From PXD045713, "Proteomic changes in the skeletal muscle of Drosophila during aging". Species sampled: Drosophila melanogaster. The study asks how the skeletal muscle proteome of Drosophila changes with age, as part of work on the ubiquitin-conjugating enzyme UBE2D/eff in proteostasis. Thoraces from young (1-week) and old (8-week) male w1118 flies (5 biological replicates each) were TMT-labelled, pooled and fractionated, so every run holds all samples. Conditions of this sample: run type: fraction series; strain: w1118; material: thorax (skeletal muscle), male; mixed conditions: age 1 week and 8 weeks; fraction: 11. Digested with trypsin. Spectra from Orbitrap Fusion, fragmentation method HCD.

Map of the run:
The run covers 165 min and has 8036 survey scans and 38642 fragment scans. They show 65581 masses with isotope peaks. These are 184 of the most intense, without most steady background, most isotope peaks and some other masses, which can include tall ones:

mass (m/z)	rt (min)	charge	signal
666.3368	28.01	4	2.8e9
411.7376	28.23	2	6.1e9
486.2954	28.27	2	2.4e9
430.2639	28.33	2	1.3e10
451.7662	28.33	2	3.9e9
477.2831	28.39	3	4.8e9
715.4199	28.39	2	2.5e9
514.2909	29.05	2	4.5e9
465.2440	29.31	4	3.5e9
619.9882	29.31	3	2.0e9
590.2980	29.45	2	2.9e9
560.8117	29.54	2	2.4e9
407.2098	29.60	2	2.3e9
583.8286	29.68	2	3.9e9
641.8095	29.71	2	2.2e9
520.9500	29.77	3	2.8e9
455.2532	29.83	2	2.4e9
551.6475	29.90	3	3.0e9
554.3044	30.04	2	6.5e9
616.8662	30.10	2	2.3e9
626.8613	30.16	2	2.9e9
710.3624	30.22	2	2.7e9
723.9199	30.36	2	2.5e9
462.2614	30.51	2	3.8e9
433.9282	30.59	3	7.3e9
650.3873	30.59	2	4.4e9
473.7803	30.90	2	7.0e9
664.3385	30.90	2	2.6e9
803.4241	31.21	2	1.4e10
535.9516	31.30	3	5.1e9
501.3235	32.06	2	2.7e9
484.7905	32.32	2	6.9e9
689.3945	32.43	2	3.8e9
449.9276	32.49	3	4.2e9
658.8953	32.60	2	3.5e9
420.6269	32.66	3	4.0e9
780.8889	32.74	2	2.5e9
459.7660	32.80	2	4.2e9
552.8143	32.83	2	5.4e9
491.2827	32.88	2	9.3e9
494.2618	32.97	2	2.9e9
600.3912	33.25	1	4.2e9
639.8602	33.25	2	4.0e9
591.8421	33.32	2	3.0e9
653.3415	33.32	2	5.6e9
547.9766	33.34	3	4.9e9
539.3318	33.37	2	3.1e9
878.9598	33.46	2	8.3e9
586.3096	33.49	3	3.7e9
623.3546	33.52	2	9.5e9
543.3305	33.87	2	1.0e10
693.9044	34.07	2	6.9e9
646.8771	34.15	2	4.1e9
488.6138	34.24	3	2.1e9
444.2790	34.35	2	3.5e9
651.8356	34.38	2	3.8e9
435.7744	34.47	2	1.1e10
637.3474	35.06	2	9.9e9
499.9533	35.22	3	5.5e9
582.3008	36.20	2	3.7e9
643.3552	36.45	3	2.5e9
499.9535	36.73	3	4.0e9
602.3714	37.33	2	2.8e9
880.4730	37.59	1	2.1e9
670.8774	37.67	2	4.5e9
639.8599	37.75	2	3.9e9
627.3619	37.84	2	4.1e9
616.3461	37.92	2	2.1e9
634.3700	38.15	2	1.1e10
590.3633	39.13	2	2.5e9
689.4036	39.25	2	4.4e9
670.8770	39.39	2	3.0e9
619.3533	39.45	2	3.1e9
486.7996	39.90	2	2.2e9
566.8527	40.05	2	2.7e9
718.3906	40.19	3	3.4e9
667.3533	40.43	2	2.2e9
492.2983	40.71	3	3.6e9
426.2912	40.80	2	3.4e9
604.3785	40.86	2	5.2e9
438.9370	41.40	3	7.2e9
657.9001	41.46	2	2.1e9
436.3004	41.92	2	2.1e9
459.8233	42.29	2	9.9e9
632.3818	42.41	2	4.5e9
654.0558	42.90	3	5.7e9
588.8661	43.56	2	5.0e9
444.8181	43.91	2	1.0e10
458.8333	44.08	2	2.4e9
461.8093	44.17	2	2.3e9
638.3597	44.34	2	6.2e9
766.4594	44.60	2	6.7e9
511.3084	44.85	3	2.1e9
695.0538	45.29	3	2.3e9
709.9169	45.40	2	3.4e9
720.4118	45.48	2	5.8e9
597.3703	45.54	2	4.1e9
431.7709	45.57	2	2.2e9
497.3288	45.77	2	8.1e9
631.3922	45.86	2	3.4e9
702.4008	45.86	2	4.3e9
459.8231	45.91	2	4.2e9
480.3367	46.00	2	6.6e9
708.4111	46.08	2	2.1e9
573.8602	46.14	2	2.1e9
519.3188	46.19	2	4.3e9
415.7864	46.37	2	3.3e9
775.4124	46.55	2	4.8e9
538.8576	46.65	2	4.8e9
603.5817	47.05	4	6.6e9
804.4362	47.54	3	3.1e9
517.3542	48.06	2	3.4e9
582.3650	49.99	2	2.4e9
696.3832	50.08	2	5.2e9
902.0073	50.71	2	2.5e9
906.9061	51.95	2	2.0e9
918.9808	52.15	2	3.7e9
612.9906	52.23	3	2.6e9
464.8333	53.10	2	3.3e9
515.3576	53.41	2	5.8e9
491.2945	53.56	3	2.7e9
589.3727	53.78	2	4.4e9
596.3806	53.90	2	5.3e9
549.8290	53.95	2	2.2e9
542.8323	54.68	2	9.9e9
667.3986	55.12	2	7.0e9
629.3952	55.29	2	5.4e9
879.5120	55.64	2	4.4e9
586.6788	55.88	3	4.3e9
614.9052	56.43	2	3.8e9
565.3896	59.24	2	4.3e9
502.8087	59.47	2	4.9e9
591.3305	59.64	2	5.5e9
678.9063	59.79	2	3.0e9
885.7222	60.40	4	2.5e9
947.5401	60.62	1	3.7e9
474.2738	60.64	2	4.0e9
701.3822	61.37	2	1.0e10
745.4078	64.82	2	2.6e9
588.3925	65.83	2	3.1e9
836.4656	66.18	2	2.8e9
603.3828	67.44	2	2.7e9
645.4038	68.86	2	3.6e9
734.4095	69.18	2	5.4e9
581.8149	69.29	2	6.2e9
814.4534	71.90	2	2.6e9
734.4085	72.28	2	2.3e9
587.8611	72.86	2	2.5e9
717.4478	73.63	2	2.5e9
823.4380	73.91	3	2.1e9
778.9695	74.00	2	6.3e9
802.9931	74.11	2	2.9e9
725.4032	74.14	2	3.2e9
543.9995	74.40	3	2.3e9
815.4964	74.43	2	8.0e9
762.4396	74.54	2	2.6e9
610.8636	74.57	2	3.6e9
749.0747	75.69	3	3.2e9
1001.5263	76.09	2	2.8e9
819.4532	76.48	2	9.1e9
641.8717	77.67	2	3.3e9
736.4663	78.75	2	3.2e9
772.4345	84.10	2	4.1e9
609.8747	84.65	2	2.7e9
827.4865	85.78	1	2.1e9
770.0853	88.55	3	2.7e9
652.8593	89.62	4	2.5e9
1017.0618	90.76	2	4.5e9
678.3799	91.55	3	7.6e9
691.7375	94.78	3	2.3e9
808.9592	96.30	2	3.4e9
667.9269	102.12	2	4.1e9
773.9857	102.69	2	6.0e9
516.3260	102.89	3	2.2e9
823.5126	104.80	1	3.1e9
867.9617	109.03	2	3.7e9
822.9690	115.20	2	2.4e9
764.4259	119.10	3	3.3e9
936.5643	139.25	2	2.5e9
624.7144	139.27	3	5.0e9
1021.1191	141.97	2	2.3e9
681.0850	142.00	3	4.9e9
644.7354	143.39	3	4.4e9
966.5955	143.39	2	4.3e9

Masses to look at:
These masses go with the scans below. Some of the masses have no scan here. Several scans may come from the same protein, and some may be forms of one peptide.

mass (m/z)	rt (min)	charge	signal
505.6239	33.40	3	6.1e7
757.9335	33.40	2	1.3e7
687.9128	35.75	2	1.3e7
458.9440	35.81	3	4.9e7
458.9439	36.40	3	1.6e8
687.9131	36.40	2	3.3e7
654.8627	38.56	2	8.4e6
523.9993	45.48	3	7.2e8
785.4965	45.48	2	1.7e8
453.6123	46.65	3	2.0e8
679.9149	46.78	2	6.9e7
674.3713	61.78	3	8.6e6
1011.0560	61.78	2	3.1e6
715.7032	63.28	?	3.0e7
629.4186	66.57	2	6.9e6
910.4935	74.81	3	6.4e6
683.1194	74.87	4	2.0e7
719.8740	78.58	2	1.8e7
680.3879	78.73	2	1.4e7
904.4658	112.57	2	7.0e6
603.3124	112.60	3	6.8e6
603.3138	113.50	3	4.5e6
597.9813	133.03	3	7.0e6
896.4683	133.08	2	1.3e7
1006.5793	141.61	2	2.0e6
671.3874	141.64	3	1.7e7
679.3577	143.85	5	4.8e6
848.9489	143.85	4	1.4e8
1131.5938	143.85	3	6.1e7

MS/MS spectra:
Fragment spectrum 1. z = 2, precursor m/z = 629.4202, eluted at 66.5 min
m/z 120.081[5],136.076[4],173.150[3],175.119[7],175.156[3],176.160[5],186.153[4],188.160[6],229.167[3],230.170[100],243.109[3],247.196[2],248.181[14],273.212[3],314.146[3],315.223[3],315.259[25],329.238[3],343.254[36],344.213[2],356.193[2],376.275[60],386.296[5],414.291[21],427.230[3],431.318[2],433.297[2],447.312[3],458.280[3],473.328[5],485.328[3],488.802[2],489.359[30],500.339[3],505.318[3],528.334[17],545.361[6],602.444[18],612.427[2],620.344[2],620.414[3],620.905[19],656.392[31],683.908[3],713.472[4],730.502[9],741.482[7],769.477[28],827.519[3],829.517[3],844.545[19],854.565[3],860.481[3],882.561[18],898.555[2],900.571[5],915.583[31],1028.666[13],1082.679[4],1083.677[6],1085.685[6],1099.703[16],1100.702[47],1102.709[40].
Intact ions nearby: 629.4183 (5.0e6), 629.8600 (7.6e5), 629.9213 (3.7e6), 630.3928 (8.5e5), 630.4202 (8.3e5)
Candidates, best first:
* (tmt)-LANQLLK(tmt)	99%
Source protein: Juvenile hormone binding protein 1 (Jhbp1, Q9VN73)
Peak annotations: y_1 (376.275), y_2 (489.359), y_3 (602.444), y_4 (730.502), y_5 (844.545), y_6 (915.583), b_1 (343.254), b_2 (414.291), b_3 (528.334), b_4 (656.392), b_5 (769.477), b_6 (882.561), y_4-NH3 (713.472), y_5-NH3 (827.519), y_6-NH3 (898.555), a_1 (315.259), a_2 (386.296), a_3 (500.339), a_5 (741.482), a_6 (854.565), p-H2O 2+ (620.414), p-NH3 2+ (620.905), int(NQ) (243.109), int(ANQ) (314.146), int(NQL) (356.193), int(ANQL) (427.230), whole tag (230.170)

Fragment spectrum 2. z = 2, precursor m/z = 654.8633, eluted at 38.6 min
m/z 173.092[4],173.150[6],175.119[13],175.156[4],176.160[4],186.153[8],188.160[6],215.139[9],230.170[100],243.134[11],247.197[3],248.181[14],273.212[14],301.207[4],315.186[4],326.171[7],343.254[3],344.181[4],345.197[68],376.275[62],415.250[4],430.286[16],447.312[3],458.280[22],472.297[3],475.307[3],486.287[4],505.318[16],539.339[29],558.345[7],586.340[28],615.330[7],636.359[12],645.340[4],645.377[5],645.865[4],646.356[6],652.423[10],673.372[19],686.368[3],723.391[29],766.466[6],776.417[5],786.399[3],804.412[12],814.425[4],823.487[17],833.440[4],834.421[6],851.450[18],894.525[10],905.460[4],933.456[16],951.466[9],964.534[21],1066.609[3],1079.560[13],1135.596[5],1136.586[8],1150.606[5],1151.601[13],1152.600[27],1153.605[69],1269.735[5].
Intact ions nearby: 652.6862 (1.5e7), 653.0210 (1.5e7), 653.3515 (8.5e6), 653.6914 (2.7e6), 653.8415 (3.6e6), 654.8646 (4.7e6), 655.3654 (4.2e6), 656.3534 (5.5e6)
Candidates, best first:
* (tmt)-DIQSMEK(tmt)	99%
Source protein: GH11294p (SmydA-1, Q7K561)
Peak annotations: y_1 (376.275), y_2 (505.318), y_3 (636.359), y_4 (723.391), y_5 (851.450), y_6 (964.534), b_1 (345.197), b_2 (458.280), b_3 (586.340), b_4 (673.372), b_5 (804.412), b_6 (933.456), y_5-H2O (833.440), y_5-NH3 (834.421), b_5-H2O (786.399), a_2 (430.286), a_3 (558.345), a_4 (645.377), a_5 (776.417), a_6 (905.460), p-H2O 2+ (645.865), p-NH3 2+ (646.356), whole tag (230.170)

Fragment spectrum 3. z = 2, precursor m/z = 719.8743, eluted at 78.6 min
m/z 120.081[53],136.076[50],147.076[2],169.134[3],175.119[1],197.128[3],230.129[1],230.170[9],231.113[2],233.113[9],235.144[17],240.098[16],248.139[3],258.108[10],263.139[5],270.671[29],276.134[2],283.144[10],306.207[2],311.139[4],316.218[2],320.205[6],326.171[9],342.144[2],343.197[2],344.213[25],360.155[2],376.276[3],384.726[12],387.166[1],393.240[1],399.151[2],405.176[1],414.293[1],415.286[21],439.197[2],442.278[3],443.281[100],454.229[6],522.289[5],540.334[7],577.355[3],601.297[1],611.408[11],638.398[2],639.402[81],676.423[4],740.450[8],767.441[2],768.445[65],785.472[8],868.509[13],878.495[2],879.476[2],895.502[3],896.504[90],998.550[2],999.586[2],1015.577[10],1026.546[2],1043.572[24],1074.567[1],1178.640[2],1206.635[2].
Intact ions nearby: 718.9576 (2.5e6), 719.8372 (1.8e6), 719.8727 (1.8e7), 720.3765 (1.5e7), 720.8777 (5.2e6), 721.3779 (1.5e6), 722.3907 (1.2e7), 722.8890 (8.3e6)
Candidates, best first:
* (tmt)-NVPVEQFYVD	99%
Source protein: Juvenile hormone binding protein 1 (Jhbp1, Q9VN73)
Peak annotations: y_2 (233.113), b_1 (344.213), b_2 (443.281), b_3 (540.334), b_4 (639.402), b_5 (768.445), b_6 (896.504), b_7 (1043.572), b_8 (1206.635), b_6-H2O (878.495), b_6-NH3 (879.476), b_7-NH3 (1026.546), a_1 (316.218), a_2 (415.286), a_4 (611.408), a_5 (740.450), a_6 (868.509), a_7 (1015.577), a_8 (1178.640), int(VP-CO) (169.134), int(VP) (197.128), int(YV-CO) (235.144), int(EQ-H2O) (240.098), int(QF-CO) (248.139), int(EQ) (258.108), int(YV) (263.139), int(QF) (276.134), int(FY-CO) (283.144), int(FY) (311.139), int(PVE) (326.171), int(EQF-H2O) (387.166), int(EQF) (405.176), int(QFY) (439.197), int(PVEQ) (454.229), int(PVEQF) (601.297), imm F (120.081), imm Y (136.076), whole tag (230.170)

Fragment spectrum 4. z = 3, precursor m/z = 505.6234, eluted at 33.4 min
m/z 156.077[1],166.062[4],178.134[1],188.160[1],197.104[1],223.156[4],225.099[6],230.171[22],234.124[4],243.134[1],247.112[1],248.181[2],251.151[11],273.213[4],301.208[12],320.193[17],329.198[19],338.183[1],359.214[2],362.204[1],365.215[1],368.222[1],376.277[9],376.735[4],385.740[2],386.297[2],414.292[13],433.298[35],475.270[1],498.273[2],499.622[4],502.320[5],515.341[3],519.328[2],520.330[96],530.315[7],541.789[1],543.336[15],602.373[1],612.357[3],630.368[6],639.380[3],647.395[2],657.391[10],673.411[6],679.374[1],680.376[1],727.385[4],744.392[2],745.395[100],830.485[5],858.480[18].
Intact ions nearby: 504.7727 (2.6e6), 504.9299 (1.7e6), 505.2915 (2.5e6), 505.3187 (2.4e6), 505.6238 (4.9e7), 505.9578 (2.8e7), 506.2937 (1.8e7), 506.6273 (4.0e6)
Candidates, best first:
* (tmt)-ALESDLHSGK(tmt)	99%
Source protein: LD37516p (Dmel\CG11771, Q9VC06)
Peak annotations: y_1 (376.277), y_2 (433.298), y_3 (520.330), y_4 (657.391), y_4 2+ (329.198), y_5 2+ (385.740), b_1 (301.208), b_2 (414.292), b_3 (543.336), b_4 (630.368), b_5 (745.395), b_6 (858.480), b_7 2+ (498.273), b_8 2+ (541.789), y_3-H2O (502.320), y_4-H2O (639.380), y_4-H2O 2+ (320.193), y_5-H2O 2+ (376.735), b_4-H2O (612.357), b_5-H2O (727.385), a_1 (273.213), a_2 (386.297), a_3 (515.341), a_4 (602.373), a_6 (830.485), p-H2O 3+ (499.622), int(HS-CO) (197.104), int(LH-CO) (223.156), int(HS) (225.099), int(LE) (243.134), int(LH) (251.151), int(LHS) (338.183), whole tag (230.171)

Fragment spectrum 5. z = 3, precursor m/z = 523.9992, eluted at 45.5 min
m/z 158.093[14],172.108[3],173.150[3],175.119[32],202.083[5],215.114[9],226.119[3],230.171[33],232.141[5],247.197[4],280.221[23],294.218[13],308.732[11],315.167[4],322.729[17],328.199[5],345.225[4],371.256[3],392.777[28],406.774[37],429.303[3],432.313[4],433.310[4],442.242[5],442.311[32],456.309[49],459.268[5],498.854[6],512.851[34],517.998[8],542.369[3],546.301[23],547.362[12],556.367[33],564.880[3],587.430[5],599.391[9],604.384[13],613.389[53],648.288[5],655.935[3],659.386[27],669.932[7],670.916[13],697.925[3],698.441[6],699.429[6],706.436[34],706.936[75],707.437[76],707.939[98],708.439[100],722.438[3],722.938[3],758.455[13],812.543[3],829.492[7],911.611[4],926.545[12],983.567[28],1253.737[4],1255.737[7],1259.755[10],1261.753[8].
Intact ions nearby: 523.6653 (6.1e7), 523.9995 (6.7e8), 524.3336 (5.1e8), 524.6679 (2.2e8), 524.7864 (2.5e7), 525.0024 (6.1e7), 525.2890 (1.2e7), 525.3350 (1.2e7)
Candidates, best first:
* (tmt)-K(tmt)GPAVLSNLGR	99%
Source protein: Cytochrome b-c1 complex subunit 7 (UQCR-14, Q9VXI6)
Peak annotations: y_1 (175.119), y_2 (232.141), y_3 (345.225), y_4 (459.268), y_5 (546.301), y_6 (659.386), y_7 (758.455), y_8 (829.492), y_9 (926.545), y_10 (983.567), b_1 (587.430), b_1 2+ (294.218), b_2 2+ (322.729), b_3 2+ (371.256), b_4 (812.543), b_4 2+ (406.774), b_5 (911.611), b_5 2+ (456.309), b_6 2+ (512.851), b_7 2+ (556.367), b_8 2+ (613.389), b_9 2+ (669.932), b_10 2+ (698.441), y_1-NH3 (158.093), y_2-NH3 (215.114), y_3-NH3 (328.199), y_4-NH3 (442.242), b_7-H2O 2+ (547.362), b_8-H2O 2+ (604.384), p-H2O 3+ (517.998), int(SN) (202.083), int(GPA) (226.119), int(LSN) (315.167), whole tag (230.171)

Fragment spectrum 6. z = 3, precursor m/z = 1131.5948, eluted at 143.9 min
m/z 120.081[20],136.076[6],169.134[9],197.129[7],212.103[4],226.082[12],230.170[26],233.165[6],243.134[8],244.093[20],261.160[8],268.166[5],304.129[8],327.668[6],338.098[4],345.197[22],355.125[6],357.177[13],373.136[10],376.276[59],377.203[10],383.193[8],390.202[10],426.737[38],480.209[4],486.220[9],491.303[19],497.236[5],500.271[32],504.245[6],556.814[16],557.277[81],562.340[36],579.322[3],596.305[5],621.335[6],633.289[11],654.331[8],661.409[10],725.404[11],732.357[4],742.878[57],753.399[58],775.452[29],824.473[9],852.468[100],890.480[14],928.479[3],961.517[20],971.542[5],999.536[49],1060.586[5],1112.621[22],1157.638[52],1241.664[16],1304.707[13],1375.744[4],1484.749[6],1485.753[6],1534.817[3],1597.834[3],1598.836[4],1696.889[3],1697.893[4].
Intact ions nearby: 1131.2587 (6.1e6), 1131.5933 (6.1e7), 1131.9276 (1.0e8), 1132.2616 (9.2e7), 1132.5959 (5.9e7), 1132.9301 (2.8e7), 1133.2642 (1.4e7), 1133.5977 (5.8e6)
Candidates, best first:
* (tmt)-DPDPVVFLENELVYGTAFPVADNVADK(tmt)	99%
Source protein: Pyruvate dehydrogenase E1 component subunit beta, mitochondrial (Pdhb, Q7K5K3)
Peak annotations: y_1 (376.276), y_2 (491.303), y_3 (562.340), y_4 (661.409), y_5 (775.452), y_6 (890.480), y_7 (961.517), y_8 (1060.586), y_9 (1157.638), y_9 2+ (579.322), y_10 (1304.707), y_11 (1375.744), b_1 (345.197), b_3 (557.277), b_4 (654.331), b_5 (753.399), b_6 (852.468), b_7 (999.536), b_8 (1112.621), b_9 (1241.664), b_11 (1484.749), b_12 (1597.834), b_13 (1696.889), a_5 (725.404), a_6 (824.473), a_7 (971.542), int(PV-CO) (169.134), int(PV) (197.129), int(EN-H2O) (226.082), int(FL-CO) (233.165), int(LE) (243.134), int(EN) (244.093), int(FL) (261.160), int(PVA) (268.166), int(ENE-H2O) (355.125), int(LEN) (357.177), int(ENE) (373.136), int(PVAD) (383.193), int(FLE) (390.202), int(LENE) (486.220), int(PVADN) (497.236), int(FLEN) (504.245), int(PVADNV) (596.305), imm F (120.081), imm Y (136.076), whole tag (230.170), b_11 isotope (1485.753), b_12 isotope (1598.836), b_13 isotope (1697.893)

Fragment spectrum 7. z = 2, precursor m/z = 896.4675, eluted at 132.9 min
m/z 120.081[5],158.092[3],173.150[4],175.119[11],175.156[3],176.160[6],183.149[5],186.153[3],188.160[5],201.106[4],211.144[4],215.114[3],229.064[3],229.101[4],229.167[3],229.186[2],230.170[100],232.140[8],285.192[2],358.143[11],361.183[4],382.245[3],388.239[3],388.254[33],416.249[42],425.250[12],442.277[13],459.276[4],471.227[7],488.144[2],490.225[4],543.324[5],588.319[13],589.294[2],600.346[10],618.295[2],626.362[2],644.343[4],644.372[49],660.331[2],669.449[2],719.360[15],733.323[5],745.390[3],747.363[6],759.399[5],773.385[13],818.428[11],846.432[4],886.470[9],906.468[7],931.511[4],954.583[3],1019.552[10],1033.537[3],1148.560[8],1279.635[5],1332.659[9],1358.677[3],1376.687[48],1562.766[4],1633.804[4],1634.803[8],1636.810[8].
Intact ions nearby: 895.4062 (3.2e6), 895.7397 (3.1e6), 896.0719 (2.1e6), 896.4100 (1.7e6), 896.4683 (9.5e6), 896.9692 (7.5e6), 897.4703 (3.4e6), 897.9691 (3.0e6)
Candidates, best first:
* (tmt)-WPMELFDTTPLGR	99%
Source protein: ABC-type glutathione-S-conjugate transporter (MRP, Q7KTC8)
Peak annotations: y_1 (175.119), y_2 (232.140), y_4 (442.277), y_5 (543.324), y_6 (644.372), y_7 (759.399), y_8 (906.468), y_9 (1019.552), y_11 (1279.635), y_12 (1376.687), b_1 (416.249), b_3 (644.343), b_4 (773.385), b_5 (886.470), b_6 (1033.537), b_7 (1148.560), y_1-NH3 (158.092), y_2-NH3 (215.114), y_4-NH3 (425.250), y_6-H2O (626.362), y_12-H2O (1358.677), b_9-H2O (1332.659), a_1 (388.254), a_4 (745.390), int(PL-CO) (183.149), int(PM-CO) (201.106), int(PL) (211.144), int(PM) (229.101), int(PME) (358.143), int(PMEL) (471.227), int(PMELF) (618.295), int(PMELFD) (733.323), imm F (120.081), whole tag (230.170)

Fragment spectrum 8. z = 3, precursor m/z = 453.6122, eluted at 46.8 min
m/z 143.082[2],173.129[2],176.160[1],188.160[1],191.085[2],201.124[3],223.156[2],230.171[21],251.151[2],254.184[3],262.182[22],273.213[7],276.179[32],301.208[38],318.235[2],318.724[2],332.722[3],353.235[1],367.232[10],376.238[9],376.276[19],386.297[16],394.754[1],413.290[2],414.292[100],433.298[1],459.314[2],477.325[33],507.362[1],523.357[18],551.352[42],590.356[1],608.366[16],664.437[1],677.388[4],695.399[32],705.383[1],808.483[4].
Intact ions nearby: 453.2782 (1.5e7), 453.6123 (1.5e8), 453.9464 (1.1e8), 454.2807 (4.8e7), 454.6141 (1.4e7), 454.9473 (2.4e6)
Candidates, best first:
* (tmt)-ALHLSMTK(tmt)	99%
Source protein: Cytochrome b-c1 complex subunit 7 (UQCR-14, Q9VXI6)
Peak annotations: y_1 (376.276), y_2 (477.325), y_3 (608.366), y_4 (695.399), y_5 (808.483), b_1 (301.208), b_2 (414.292), b_3 (551.352), b_3 2+ (276.179), b_4 (664.437), b_4 2+ (332.722), b_5 2+ (376.238), y_2-H2O (459.314), y_3-H2O (590.356), y_4-H2O (677.388), b_5-H2O 2+ (367.232), a_1 (273.213), a_2 (386.297), a_3 (523.357), int(LS-CO) (173.129), int(LS) (201.124), int(LH-CO) (223.156), int(LH) (251.151), whole tag (230.171)

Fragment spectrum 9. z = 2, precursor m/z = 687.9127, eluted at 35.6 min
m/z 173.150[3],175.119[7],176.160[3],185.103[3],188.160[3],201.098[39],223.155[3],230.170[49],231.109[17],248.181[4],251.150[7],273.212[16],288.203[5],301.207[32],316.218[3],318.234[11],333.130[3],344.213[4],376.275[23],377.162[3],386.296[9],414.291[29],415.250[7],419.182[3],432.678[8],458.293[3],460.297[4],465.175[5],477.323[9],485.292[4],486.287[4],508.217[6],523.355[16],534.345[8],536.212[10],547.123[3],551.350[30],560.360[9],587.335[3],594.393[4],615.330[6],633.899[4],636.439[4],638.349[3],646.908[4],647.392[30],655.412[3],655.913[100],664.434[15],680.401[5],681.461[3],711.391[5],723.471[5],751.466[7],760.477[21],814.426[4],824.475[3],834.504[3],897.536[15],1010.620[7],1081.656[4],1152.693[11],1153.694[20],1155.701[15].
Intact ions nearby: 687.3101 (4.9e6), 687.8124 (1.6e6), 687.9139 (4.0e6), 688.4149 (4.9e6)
Compared with scan 8, the neutral mass is about 16.00 Da heavier. Recurring here: scan 8's b_1, b_2, b_3, b_4, y_1 and y_2. Moved by the same mass: scan 8's y_4 to 711.391, y_5 to 824.475.
Candidates, best first:
* (tmt)-ALHLSM(ox)TK(tmt)	99%
Source protein: Cytochrome b-c1 complex subunit 7 (UQCR-14, Q9VXI6)
Peak annotations: y_1 (376.275), y_2 (477.323), y_4 (711.391), y_5 (824.475), b_1 (301.207), b_2 (414.291), b_3 (551.350), b_4 (664.434), b_5 (751.466), y_2-NH3 (460.297), y_3-CH4SO (560.360), y_4-CH4SO (647.392), y_5-CH4SO (760.477), y_6-CH4SO (897.536), y_7-CH4SO (1010.620), b_6-CH4SO (834.504), a_1 (273.212), a_2 (386.296), a_3 (523.355), a_4 (636.439), a_5 (723.471), p-CH4SO 2+ (655.913), whole tag (230.170)

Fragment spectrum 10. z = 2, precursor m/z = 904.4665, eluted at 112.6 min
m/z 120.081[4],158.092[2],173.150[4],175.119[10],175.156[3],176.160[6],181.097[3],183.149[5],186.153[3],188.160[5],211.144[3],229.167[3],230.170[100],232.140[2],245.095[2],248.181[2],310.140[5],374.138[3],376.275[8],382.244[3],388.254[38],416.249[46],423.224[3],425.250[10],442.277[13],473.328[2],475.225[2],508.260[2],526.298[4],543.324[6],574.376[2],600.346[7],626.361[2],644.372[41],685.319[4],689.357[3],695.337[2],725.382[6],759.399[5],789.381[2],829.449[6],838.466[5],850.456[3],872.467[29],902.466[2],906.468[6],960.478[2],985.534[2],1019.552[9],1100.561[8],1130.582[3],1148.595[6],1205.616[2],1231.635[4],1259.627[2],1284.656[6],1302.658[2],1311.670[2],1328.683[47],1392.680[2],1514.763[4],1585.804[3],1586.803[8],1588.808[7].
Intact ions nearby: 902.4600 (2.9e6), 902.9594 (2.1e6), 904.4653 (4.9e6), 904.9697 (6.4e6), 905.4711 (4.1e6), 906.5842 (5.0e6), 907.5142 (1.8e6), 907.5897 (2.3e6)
Against scan 7, the neutral mass is about 16.00 Da heavier. The peaks in common include scan 7's y_1, y_2, y_4, y_5, y_6, y_7, y_8 and y_9. Shifted by that mass: scan 7's b_4 to 789.381, b_5 to 902.466, y_12 to 1392.680.
Candidates, best first:
* (tmt)-WPM(ox)ELFDTTPLGR	99%
Source protein: ABC-type glutathione-S-conjugate transporter (MRP, Q7KTC8)
Peak annotations: y_1 (175.119), y_2 (232.140), y_4 (442.277), y_5 (543.324), y_6 (644.372), y_7 (759.399), y_8 (906.468), y_9 (1019.552), y_10 (1148.595), y_12 (1392.680), b_1 (416.249), b_4 (789.381), b_5 (902.466), y_1-NH3 (158.092), y_4-NH3 (425.250), y_5-NH3 (526.298), y_6-H2O (626.361), y_10-H2O (1130.582), y_11-CH4SO (1231.635), y_12-CH4SO (1328.683), b_4-CH4SO (725.382), b_5-CH4SO (838.466), b_6-CH4SO (985.534), b_7-CH4SO (1100.561), b_9-CH4SO (1302.658), a_1 (388.254), p-CH4SO 2+ (872.467), int(PM(ox)E) (374.138), imm F (120.081), whole tag (230.170)

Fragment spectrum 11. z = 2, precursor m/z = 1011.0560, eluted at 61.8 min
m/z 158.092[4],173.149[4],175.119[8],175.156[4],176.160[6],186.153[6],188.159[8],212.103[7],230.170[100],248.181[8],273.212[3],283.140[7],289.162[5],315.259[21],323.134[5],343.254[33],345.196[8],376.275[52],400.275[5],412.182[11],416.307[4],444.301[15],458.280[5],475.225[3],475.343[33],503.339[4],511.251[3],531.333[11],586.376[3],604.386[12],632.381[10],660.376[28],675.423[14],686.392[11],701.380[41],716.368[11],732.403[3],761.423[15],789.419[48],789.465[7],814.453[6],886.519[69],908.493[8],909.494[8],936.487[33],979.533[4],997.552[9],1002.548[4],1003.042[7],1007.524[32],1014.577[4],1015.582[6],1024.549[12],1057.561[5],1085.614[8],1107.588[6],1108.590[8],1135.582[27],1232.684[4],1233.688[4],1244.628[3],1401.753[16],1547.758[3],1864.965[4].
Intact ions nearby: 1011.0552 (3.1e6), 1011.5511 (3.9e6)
Candidates, best first:
* (tmt)-LTSEEFAQPNAEVK(tmt)	99%
Source protein: Trithorax group protein osa (osa, Q8IN94)
Peak annotations: y_1 (376.275), y_2 (475.343), y_3 (604.386), y_4 (675.423), y_5 (789.465), y_6 (886.519), y_7 (1014.577), y_8 (1085.614), y_9 (1232.684), b_1 (343.254), b_2 (444.301), b_3 (531.333), b_4 (660.376), b_5 (789.419), b_6 (936.487), b_7 (1007.524), b_8 (1135.582), y_3-H2O (586.376), y_7-NH3 (997.552), a_1 (315.259), a_2 (416.307), a_3 (503.339), a_4 (632.381), a_5 (761.423), a_6 (908.493), a_7 (979.533), a_8 (1107.588), int(PN) (212.103), int(PNA) (283.140), int(PNAE) (412.182), int(PNAEV) (511.251), whole tag (230.170), a_6 isotope (909.494), a_8 isotope (1108.590), y_9 isotope (1233.688)

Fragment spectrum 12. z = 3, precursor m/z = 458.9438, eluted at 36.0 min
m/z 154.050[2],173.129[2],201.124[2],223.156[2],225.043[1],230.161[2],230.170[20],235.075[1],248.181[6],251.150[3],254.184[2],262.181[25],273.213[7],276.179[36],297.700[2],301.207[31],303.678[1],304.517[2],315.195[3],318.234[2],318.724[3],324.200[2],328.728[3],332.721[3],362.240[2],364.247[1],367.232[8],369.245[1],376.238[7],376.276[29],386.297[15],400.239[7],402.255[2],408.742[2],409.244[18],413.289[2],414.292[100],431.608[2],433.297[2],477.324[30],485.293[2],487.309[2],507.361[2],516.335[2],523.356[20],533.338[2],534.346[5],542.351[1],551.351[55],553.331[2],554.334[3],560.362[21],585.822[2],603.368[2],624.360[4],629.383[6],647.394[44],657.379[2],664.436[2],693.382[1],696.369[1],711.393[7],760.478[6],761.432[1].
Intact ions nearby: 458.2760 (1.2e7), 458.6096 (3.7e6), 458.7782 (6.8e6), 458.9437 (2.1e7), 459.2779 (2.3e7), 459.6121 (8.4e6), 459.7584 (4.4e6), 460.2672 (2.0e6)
Same neutral mass as scan 9, at another charge and at about the same time. Recurring here: scan 9's b_1, b_2, b_3, b_4, y_1, y_2 and y_4.
Candidates, best first:
* (tmt)-ALHLSM(ox)TK(tmt)	99%
Source protein: Cytochrome b-c1 complex subunit 7 (UQCR-14, Q9VXI6)
Peak annotations: y_1 (376.276), y_2 (477.324), y_3 (624.360), y_4 (711.393), b_1 (301.207), b_2 (414.292), b_3 (551.351), b_3 2+ (276.179), b_4 (664.436), b_4 2+ (332.721), b_5 2+ (376.238), y_2-H2O 2+ (230.161), y_3-CH4SO (560.362), y_3-H2O 2+ (303.678), y_4-CH4SO (647.394), y_4-H2O (693.382), y_5-CH4SO (760.478), b_3-H2O (533.338), b_5-H2O 2+ (367.232), a_1 (273.213), a_2 (386.297), a_3 (523.356), int(LS-CO) (173.129), int(LS) (201.124), int(LH-CO) (223.156), int(SM(ox)) (235.075), int(LH) (251.150), whole tag (230.170)

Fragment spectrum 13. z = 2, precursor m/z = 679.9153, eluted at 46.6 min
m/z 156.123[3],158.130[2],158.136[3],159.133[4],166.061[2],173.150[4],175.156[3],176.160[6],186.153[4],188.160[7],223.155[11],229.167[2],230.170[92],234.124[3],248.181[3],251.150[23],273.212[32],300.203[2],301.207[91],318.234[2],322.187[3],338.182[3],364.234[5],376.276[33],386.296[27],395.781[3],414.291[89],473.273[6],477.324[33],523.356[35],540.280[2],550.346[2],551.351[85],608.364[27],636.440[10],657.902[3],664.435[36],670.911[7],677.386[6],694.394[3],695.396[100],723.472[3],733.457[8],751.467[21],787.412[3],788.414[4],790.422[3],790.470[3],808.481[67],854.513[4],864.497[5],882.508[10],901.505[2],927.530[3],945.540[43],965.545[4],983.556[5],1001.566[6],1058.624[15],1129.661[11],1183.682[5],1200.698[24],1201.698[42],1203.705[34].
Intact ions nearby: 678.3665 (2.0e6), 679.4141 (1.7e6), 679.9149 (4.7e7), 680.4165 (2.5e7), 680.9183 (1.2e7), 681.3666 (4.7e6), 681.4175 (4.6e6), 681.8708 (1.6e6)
Same neutral mass as scan 8, in a different charge state and at about the same time. Recurring here: that scan's b_2, b_3, b_4, y_1, y_2, y_3, y_4 and y_5.
Candidates, best first:
* (tmt)-ALHLSMTK(tmt)	99%
Source protein: Cytochrome b-c1 complex subunit 7 (UQCR-14, Q9VXI6)
Peak annotations: y_1 (376.276), y_2 (477.324), y_3 (608.364), y_4 (695.396), y_5 (808.481), y_6 (945.540), y_6 2+ (473.273), y_7 (1058.624), b_1 (301.207), b_2 (414.291), b_3 (551.351), b_4 (664.435), b_5 (751.467), b_6 (882.508), b_7 (983.556), y_4-H2O (677.386), y_5-H2O (790.470), y_6-H2O (927.530), b_5-H2O (733.457), b_6-H2O (864.497), b_7-H2O (965.545), a_1 (273.212), a_2 (386.296), a_3 (523.356), a_4 (636.440), a_5 (723.472), a_6 (854.513), p-H2O 2+ (670.911), int(LH-CO) (223.155), int(LH) (251.150), int(HLS) (338.182), int(LHL) (364.234), whole tag (230.170)

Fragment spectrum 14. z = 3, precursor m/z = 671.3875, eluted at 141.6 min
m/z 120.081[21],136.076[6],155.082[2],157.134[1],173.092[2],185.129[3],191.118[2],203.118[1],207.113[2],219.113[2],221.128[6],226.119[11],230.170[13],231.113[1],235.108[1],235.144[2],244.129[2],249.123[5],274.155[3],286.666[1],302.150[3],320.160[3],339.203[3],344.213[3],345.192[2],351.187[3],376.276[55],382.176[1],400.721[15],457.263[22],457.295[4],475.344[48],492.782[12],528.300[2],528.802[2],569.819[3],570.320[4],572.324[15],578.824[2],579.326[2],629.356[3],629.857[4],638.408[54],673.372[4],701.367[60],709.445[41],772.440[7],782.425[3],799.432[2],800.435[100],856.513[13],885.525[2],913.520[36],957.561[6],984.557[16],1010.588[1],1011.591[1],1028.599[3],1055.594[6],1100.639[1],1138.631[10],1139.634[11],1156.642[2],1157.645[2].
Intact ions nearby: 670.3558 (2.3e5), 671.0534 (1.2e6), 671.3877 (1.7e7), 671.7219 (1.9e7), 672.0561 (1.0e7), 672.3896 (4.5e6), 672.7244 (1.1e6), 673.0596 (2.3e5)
Candidates, best first:
* (tmt)-NLDEVLAATFAYVK(tmt)	99%
Source protein: RE02581p (Nrd1, Q5U158)
Peak annotations: y_1 (376.276), y_2 (475.344), y_3 (638.408), y_4 (709.445), y_5 (856.513), y_6 (957.561), y_7 (1028.599), b_1 (344.213), b_2 (457.295), b_3 (572.324), b_4 (701.367), b_5 (800.435), b_6 (913.520), b_7 (984.557), b_8 (1055.594), b_9 (1156.642), y_7-H2O (1010.588), b_5-H2O (782.425), b_9-H2O (1138.631), a_4 (673.372), a_5 (772.440), a_6 (885.525), int(AT-H2O) (155.082), int(LA-CO) (157.134), int(AT) (173.092), int(LA) (185.129), int(FA-CO) (191.118), int(AY-CO) (207.113), int(FA) (219.113), int(TF-CO) (221.128), int(AAT-H2O) (226.119), int(TF-H2O) (231.113), int(AY) (235.108), int(AAT) (244.129), int(TF) (249.123), int(ATF-H2O) (302.150), int(ATF) (320.160), int(FAY) (382.176), imm F (120.081), imm Y (136.076), whole tag (230.170), y_7-H2O isotope (1011.591), b_9-H2O isotope (1139.634), b_9 isotope (1157.645)

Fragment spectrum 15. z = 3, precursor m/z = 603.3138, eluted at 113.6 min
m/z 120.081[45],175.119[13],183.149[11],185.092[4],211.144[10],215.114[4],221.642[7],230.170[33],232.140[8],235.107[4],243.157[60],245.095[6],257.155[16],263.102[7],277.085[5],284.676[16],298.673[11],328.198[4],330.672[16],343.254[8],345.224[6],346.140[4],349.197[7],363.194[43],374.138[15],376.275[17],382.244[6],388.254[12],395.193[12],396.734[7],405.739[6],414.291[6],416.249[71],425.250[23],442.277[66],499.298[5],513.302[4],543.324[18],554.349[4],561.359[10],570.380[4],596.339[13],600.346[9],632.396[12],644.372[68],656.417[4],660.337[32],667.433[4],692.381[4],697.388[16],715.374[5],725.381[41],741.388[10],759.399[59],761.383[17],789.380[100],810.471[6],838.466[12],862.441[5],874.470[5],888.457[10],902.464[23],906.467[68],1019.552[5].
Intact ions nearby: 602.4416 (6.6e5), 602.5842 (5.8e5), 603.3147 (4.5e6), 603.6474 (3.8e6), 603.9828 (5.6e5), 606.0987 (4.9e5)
Same neutral mass as scan 10, at another charge. The peaks in common include scan 10's y_1, y_2, y_4, y_5, y_6, y_7, y_8 and y_9.
Candidates, best first:
* (tmt)-WPM(ox)ELFDTTPLGR	99%
Source protein: ABC-type glutathione-S-conjugate transporter (MRP, Q7KTC8)
Peak annotations: y_1 (175.119), y_2 (232.140), y_3 (345.224), y_4 (442.277), y_4 2+ (221.642), y_5 (543.324), y_6 (644.372), y_7 (759.399), y_8 (906.467), y_9 (1019.552), b_1 (416.249), b_2 (513.302), b_3 (660.337), b_4 (789.380), b_5 (902.464), y_2-NH3 (215.114), y_3-NH3 (328.198), y_4-NH3 (425.250), y_7-H2O (741.388), y_8-H2O (888.457), b_3-CH4SO (596.339), b_4-CH4SO (725.381), b_5-CH4SO (838.466), a_1 (388.254), a_4 (761.383), a_5 (874.470), int(PL-CO) (183.149), int(PL) (211.144), int(FD-CO) (235.107), int(PM(ox)) (245.095), int(FD) (263.102), int(M(ox)E) (277.085), int(PM(ox)E) (374.138), imm F (120.081), whole tag (230.170)

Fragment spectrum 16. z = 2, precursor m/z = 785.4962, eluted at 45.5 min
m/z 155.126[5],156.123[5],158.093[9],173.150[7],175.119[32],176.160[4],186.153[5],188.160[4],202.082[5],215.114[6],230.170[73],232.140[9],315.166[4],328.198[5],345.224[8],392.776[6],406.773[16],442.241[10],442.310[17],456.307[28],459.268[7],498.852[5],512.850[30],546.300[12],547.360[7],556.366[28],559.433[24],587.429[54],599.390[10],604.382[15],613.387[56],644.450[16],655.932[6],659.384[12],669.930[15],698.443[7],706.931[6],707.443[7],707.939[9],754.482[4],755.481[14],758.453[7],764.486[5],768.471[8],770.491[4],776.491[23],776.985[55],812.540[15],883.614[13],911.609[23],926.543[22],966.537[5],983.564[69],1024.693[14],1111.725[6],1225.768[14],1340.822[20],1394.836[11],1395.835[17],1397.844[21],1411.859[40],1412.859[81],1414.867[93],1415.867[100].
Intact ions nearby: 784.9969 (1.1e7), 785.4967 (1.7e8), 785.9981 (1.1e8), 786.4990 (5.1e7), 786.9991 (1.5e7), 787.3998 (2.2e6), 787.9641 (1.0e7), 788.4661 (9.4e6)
The same neutral mass as scan 5, at another charge and at about the same time. Recurring here: that scan's y_2, y_3, y_4, y_5, y_6, y_7, y_9 and y_10.
Candidates, best first:
* (tmt)-K(tmt)GPAVLSNLGR	99%
Source protein: Cytochrome b-c1 complex subunit 7 (UQCR-14, Q9VXI6)
Peak annotations: y_1 (175.119), y_2 (232.140), y_3 (345.224), y_4 (459.268), y_5 (546.300), y_6 (659.384), y_7 (758.453), y_9 (926.543), y_10 (983.564), b_1 (587.429), b_2 (644.450), b_4 (812.540), b_5 (911.609), b_5 2+ (456.307), b_6 (1024.693), b_6 2+ (512.850), b_7 (1111.725), b_7 2+ (556.366), b_8 (1225.768), b_8 2+ (613.387), b_9 2+ (669.930), b_10 2+ (698.443), y_1-NH3 (158.093), y_2-NH3 (215.114), y_3-NH3 (328.198), y_4-NH3 (442.241), y_10-NH3 (966.537), b_7-H2O 2+ (547.360), b_8-H2O 2+ (604.382), a_1 (559.433), a_5 (883.614), p-H2O 2+ (776.491), p-NH3 2+ (776.985), int(SN) (202.082), int(LSN) (315.166), whole tag (230.170)

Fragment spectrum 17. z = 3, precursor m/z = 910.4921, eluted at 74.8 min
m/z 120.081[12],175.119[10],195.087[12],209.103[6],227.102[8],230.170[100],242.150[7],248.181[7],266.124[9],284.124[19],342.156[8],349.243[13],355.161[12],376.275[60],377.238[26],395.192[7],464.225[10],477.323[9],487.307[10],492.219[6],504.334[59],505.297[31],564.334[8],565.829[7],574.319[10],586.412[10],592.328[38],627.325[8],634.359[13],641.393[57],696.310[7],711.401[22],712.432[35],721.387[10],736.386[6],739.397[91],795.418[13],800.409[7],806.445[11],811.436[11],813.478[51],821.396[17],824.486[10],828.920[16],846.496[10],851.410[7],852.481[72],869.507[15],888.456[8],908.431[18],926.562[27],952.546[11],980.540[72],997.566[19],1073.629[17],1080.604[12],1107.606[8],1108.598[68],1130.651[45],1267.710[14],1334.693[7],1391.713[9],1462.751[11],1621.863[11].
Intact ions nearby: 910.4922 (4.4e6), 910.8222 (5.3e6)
Candidates, best first:
* (tmt)-FQSFLQQPEGAHGFLTAHQK(tmt)	99%
Source protein: 3',5'-cyclic-AMP phosphodiesterase (dnc, P12252)
Peak annotations: y_1 (376.275), y_2 (504.334), y_3 (641.393), y_4 (712.432), y_5 (813.478), y_6 (926.562), y_7 (1073.629), y_8 (1130.651), y_8 2+ (565.829), y_9 (1267.710), y_9 2+ (634.359), y_13 (1621.863), y_13 2+ (811.436), b_1 (377.238), b_2 (505.297), b_3 (592.328), b_4 (739.397), b_5 (852.481), b_6 (980.540), b_7 (1108.598), b_9 (1334.693), b_10 (1391.713), b_11 (1462.751), b_12 2+ (800.409), b_13 2+ (828.920), y_2-NH3 (487.307), b_3-H2O (574.319), b_4-H2O (721.387), a_1 (349.243), a_3 (564.334), a_4 (711.401), a_5 (824.486), a_6 (952.546), a_7 (1080.604), int(HG) (195.087), int(AH) (209.103), int(PE) (227.102), int(LQ) (242.150), int(HQ) (266.124), int(PEG) (284.124), int(HGF) (342.156), int(QPE) (355.161), int(PEGAH) (492.219), imm F (120.081), whole tag (230.170)

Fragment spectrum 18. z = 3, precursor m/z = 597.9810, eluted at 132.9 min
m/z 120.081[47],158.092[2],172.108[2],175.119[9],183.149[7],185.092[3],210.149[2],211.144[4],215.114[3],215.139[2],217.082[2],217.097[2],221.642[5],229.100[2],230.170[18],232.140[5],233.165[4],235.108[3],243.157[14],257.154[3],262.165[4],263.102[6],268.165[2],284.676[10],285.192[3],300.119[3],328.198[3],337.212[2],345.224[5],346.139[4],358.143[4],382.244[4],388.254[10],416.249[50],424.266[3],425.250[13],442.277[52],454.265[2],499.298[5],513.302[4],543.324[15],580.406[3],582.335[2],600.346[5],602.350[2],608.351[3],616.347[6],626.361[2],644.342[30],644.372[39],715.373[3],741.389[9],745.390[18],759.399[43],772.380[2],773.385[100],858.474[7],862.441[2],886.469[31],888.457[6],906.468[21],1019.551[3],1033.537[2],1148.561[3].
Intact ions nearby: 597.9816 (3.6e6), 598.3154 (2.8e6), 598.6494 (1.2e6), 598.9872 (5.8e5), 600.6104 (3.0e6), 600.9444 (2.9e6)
Same neutral mass as scan 7, in a different charge state and at about the same time. The peaks in common include that scan's y_1, y_2, y_4, y_5, y_6, y_7, y_8 and y_9.
Candidates, best first:
* (tmt)-WPMELFDTTPLGR	99%
Source protein: ABC-type glutathione-S-conjugate transporter (MRP, Q7KTC8)
Peak annotations: y_1 (175.119), y_2 (232.140), y_3 (345.224), y_4 (442.277), y_4 2+ (221.642), y_5 (543.324), y_6 (644.372), y_7 (759.399), y_8 (906.468), y_9 (1019.551), b_1 (416.249), b_2 (513.302), b_3 (644.342), b_4 (773.385), b_5 (886.469), b_6 (1033.537), b_7 (1148.561), y_1-NH3 (158.092), y_2-NH3 (215.114), y_3-NH3 (328.198), y_4-H2O (424.266), y_4-NH3 (425.250), y_6-H2O (626.361), y_7-H2O (741.389), y_8-H2O (888.457), a_1 (388.254), a_3 (616.347), a_4 (745.390), a_5 (858.474), int(PL-CO) (183.149), int(PL) (211.144), int(DT) (217.082), int(PM) (229.100), int(FD-CO) (235.108), int(FD) (263.102), int(PLG) (268.165), int(PME) (358.143), imm F (120.081), whole tag (230.170)

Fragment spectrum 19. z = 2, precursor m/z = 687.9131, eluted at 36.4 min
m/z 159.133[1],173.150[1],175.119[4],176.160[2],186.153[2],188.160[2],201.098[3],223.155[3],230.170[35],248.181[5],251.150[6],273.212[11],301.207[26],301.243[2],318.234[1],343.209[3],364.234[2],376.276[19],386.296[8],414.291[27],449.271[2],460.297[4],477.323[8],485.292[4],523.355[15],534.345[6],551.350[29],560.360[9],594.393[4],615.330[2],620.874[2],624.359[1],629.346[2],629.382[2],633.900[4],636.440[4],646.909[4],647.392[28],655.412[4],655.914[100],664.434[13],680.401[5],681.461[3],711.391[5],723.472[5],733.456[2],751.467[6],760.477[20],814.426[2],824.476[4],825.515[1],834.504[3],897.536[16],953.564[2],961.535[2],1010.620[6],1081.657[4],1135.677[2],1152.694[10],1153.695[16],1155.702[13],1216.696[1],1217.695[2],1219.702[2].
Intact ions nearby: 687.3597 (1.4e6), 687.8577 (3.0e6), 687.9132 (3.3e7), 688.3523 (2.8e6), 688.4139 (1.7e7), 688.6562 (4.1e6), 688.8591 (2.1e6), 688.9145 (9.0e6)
The same precursor as scan 9. Recurring here: scan 9's b_2, b_3, b_4, b_5, y_1, y_2, y_4 and y_5.
Candidates, best first:
* (tmt)-ALHLSM(ox)TK(tmt)	99%
Source protein: Cytochrome b-c1 complex subunit 7 (UQCR-14, Q9VXI6)
Peak annotations: y_1 (376.276), y_2 (477.323), y_3 (624.359), y_4 (711.391), y_5 (824.476), y_6 (961.535), b_1 (301.207), b_2 (414.291), b_3 (551.350), b_4 (664.434), b_5 (751.467), y_2-NH3 (460.297), y_3-CH4SO (560.360), y_4-CH4SO (647.392), y_5-CH4SO (760.477), y_6-CH4SO (897.536), y_7-CH4SO (1010.620), b_5-H2O (733.456), b_6-CH4SO (834.504), a_1 (273.212), a_2 (386.296), a_3 (523.355), a_4 (636.440), a_5 (723.472), p-CH4SO 2+ (655.914), int(LHL) (364.234), whole tag (230.170)

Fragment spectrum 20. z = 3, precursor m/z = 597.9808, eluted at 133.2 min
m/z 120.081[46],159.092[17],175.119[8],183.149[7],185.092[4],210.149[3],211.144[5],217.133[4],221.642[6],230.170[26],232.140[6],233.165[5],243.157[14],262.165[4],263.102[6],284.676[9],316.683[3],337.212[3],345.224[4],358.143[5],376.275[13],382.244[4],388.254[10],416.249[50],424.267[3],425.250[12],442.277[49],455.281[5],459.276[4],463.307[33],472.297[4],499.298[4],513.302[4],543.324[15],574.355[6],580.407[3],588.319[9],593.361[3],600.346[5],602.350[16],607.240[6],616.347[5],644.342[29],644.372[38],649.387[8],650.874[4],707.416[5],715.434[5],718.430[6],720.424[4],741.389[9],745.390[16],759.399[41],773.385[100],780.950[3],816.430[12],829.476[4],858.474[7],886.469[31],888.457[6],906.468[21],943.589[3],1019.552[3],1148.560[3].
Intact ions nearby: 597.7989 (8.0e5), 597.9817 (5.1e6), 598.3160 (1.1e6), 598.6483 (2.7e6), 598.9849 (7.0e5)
Same neutral mass as scan 7, at another charge and at about the same time. Shared peaks include that scan's y_1, y_2, y_4, y_5, y_6, y_7, y_8 and y_9.
Candidates, best first:
* (tmt)-WPMELFDTTPLGR	99%
Source protein: ABC-type glutathione-S-conjugate transporter (MRP, Q7KTC8)
Peak annotations: y_1 (175.119), y_2 (232.140), y_3 (345.224), y_4 (442.277), y_4 2+ (221.642), y_5 (543.324), y_6 (644.372), y_7 (759.399), y_8 (906.468), y_9 (1019.552), b_1 (416.249), b_2 (513.302), b_3 (644.342), b_4 (773.385), b_5 (886.469), b_7 (1148.560), y_4-H2O (424.267), y_4-NH3 (425.250), y_7-H2O (741.389), y_8-H2O (888.457), a_1 (388.254), a_3 (616.347), a_4 (745.390), a_5 (858.474), int(PL-CO) (183.149), int(PL) (211.144), int(FD) (263.102), int(PME) (358.143), imm F (120.081), imm W (159.092), whole tag (230.170)

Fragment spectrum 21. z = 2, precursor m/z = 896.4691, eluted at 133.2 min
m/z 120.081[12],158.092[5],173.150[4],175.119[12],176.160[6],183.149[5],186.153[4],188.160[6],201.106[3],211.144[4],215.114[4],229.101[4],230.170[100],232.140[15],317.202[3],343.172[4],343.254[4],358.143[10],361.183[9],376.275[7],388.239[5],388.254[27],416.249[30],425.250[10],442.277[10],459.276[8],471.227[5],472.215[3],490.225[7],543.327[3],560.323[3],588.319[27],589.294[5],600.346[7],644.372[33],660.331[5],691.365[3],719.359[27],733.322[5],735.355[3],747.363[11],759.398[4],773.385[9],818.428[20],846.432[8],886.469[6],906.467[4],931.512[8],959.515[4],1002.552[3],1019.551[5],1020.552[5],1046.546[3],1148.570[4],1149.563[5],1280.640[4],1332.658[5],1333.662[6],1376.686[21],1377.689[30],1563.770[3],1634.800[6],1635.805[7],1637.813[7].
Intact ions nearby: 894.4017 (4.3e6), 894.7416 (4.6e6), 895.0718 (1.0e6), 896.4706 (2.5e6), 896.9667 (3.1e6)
Same neutral mass as scan 18, at another charge and at about the same time. The peaks in common include that scan's y_1, y_2, y_4, y_5, y_6, y_7, y_8 and y_9.
Candidates, best first:
* (tmt)-WPMELFDTTPLGR	99%
Source protein: ABC-type glutathione-S-conjugate transporter (MRP, Q7KTC8)
Peak annotations: y_1 (175.119), y_2 (232.140), y_4 (442.277), y_5 (543.327), y_6 (644.372), y_7 (759.398), y_8 (906.467), y_9 (1019.551), y_12 (1376.686), b_1 (416.249), b_4 (773.385), b_5 (886.469), b_7 (1148.570), y_1-NH3 (158.092), y_2-NH3 (215.114), y_4-NH3 (425.250), b_9-H2O (1332.658), a_1 (388.254), int(PME) (358.143), int(PMEL) (471.227), int(PMELFD) (733.322), imm F (120.081), whole tag (230.170), y_9 isotope (1020.552), b_9-H2O isotope (1333.662), y_12 isotope (1377.689)

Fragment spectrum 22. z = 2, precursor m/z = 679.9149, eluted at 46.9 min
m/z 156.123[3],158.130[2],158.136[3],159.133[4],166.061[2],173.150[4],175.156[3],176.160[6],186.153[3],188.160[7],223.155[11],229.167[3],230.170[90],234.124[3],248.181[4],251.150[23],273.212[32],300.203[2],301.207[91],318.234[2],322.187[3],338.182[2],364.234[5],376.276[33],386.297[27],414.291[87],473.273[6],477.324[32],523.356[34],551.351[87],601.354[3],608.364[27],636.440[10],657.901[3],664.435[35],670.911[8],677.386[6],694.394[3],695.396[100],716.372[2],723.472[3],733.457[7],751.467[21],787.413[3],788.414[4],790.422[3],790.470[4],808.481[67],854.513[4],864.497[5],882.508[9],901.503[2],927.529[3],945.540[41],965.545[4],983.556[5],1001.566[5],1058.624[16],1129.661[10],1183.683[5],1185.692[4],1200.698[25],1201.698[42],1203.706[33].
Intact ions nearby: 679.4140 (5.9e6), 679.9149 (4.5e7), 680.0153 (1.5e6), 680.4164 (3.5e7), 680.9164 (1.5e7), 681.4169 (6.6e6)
The same neutral mass as scan 8, at another charge and at about the same time. The peaks in common include scan 8's b_2, b_3, b_4, y_1, y_2, y_3, y_4 and y_5.
Candidates, best first:
* (tmt)-ALHLSMTK(tmt)	99%
Source protein: Cytochrome b-c1 complex subunit 7 (UQCR-14, Q9VXI6)
Peak annotations: y_1 (376.276), y_2 (477.324), y_3 (608.364), y_4 (695.396), y_5 (808.481), y_6 (945.540), y_6 2+ (473.273), y_7 (1058.624), b_1 (301.207), b_2 (414.291), b_3 (551.351), b_4 (664.435), b_5 (751.467), b_6 (882.508), b_7 (983.556), y_4-H2O (677.386), y_5-H2O (790.470), y_6-H2O (927.529), b_5-H2O (733.457), b_6-H2O (864.497), b_7-H2O (965.545), a_1 (273.212), a_2 (386.297), a_3 (523.356), a_4 (636.440), a_5 (723.472), a_6 (854.513), p-H2O 2+ (670.911), int(LH-CO) (223.155), int(LH) (251.150), int(HLS) (338.182), int(LHL) (364.234), whole tag (230.170)

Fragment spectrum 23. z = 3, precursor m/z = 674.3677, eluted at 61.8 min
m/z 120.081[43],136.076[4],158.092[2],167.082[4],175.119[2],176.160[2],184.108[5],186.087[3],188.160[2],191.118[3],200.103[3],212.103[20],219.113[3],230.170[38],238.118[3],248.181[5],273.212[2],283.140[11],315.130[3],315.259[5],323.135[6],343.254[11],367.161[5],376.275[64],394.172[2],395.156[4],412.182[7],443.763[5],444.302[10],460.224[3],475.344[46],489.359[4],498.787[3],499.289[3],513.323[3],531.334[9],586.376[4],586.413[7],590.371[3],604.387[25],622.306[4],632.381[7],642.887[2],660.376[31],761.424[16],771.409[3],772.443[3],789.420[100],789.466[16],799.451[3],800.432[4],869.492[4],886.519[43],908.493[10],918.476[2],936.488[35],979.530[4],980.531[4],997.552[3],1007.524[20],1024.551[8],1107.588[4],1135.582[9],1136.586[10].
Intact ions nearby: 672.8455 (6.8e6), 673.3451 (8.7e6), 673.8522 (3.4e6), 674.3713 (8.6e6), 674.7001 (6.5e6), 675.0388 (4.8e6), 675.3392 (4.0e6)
Same neutral mass as scan 11, in a different charge state and at about the same time. Recurring here: scan 11's b_6, b_7, b_8, y_1, y_2, y_3, y_5 and y_6.
Candidates, best first:
* (tmt)-LTSEEFAQPNAEVK(tmt)	99%
Source protein: Trithorax group protein osa (osa, Q8IN94)
Peak annotations: y_1 (376.275), y_2 (475.344), y_3 (604.387), y_5 (789.466), y_6 (886.519), y_6 2+ (443.763), b_1 (343.254), b_2 (444.302), b_3 (531.334), b_4 (660.376), b_5 (789.420), b_6 (936.488), b_7 (1007.524), b_8 (1135.582), y_3-H2O (586.376), y_5-NH3 (772.443), y_6-NH3 (869.492), y_7-NH3 (997.552), y_7-H2O 2+ (498.787), b_3-H2O (513.323), b_5-H2O (771.409), b_6-H2O (918.476), a_1 (315.259), a_4 (632.381), a_5 (761.424), a_6 (908.493), a_7 (979.530), a_8 (1107.588), int(NA-CO) (158.092), int(PN-CO) (184.108), int(NA) (186.087), int(FA-CO) (191.118), int(AQ) (200.103), int(PN) (212.103), int(FA) (219.113), int(PNA) (283.140), int(NAE) (315.130), int(PNAE) (412.182), imm F (120.081), whole tag (230.170), y_7-H2O 2+ isotope (499.289), a_7 isotope (980.531), b_8 isotope (1136.586)

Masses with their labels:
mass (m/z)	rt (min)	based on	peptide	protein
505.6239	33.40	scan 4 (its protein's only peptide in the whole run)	(tmt)-ALESDLHSGK(tmt)	LD37516p (Q9VC06) (rests on one peptide)
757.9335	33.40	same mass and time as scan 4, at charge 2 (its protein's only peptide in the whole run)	(tmt)-ALESDLHSGK(tmt)	LD37516p (Q9VC06) (rests on one peptide)
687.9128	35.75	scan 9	(tmt)-ALHLSM(ox)TK(tmt)	UQCR-14
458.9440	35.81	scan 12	(tmt)-ALHLSM(ox)TK(tmt)	UQCR-14
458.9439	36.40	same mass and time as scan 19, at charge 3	(tmt)-ALHLSM(ox)TK(tmt)	UQCR-14
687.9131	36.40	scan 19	(tmt)-ALHLSM(ox)TK(tmt)	UQCR-14
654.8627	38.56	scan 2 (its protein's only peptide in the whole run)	(tmt)-DIQSMEK(tmt)	SmydA-1 (rests on one peptide)
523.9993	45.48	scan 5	(tmt)-K(tmt)GPAVLSNLGR	UQCR-14
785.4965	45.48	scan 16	(tmt)-K(tmt)GPAVLSNLGR	UQCR-14
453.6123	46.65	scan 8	(tmt)-ALHLSMTK(tmt)	UQCR-14
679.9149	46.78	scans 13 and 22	(tmt)-ALHLSMTK(tmt)	UQCR-14
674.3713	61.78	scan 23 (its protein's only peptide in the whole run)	(tmt)-LTSEEFAQPNAEVK(tmt)	osa (rests on one peptide)
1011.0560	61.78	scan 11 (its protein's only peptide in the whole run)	(tmt)-LTSEEFAQPNAEVK(tmt)	osa (rests on one peptide)
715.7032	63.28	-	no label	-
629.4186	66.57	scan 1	(tmt)-LANQLLK(tmt)	Jhbp1
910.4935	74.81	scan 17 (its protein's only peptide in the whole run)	(tmt)-FQSFLQQPEGAHGFLTAHQK(tmt)	dnc (rests on one peptide)
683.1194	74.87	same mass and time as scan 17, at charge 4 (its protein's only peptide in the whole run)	(tmt)-FQSFLQQPEGAHGFLTAHQK(tmt)	dnc (rests on one peptide)
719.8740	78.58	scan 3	(tmt)-NVPVEQFYVD	Jhbp1
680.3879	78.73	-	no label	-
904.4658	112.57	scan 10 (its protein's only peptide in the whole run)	(tmt)-WPM(ox)ELFDTTPLGR	MRP (rests on one peptide)
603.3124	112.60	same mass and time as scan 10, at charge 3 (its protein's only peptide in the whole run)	(tmt)-WPM(ox)ELFDTTPLGR	MRP (rests on one peptide)
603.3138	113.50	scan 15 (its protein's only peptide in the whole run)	(tmt)-WPM(ox)ELFDTTPLGR	MRP (rests on one peptide)
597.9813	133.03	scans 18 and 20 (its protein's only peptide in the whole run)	(tmt)-WPMELFDTTPLGR	MRP (rests on one peptide)
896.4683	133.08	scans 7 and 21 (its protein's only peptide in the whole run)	(tmt)-WPMELFDTTPLGR	MRP (rests on one peptide)
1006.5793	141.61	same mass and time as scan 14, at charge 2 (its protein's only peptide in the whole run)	(tmt)-NLDEVLAATFAYVK(tmt)	Nrd1 (rests on one peptide)
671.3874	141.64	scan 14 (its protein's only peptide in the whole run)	(tmt)-NLDEVLAATFAYVK(tmt)	Nrd1 (rests on one peptide)
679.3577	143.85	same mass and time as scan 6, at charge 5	(tmt)-DPDPVVFLENELVYGTAFPVADNVADK(tmt)	Pdhb
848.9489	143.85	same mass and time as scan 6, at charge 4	(tmt)-DPDPVVFLENELVYGTAFPVADNVADK(tmt)	Pdhb
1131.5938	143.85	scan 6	(tmt)-DPDPVVFLENELVYGTAFPVADNVADK(tmt)	Pdhb

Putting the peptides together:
- Scans 1 and 3: 2 peptides of Juvenile hormone binding protein 1 (Jhbp1, Q9VN73). These scans cover residues 230-246 of its 246 residues.
- Scans 5, 8, 9, 12, 13, 16, 19 and 22: 2 peptides of Cytochrome b-c1 complex subunit 7 (UQCR-14, Q9VXI6). These scans cover residues 8-18 and 65-72 of its 111 residues.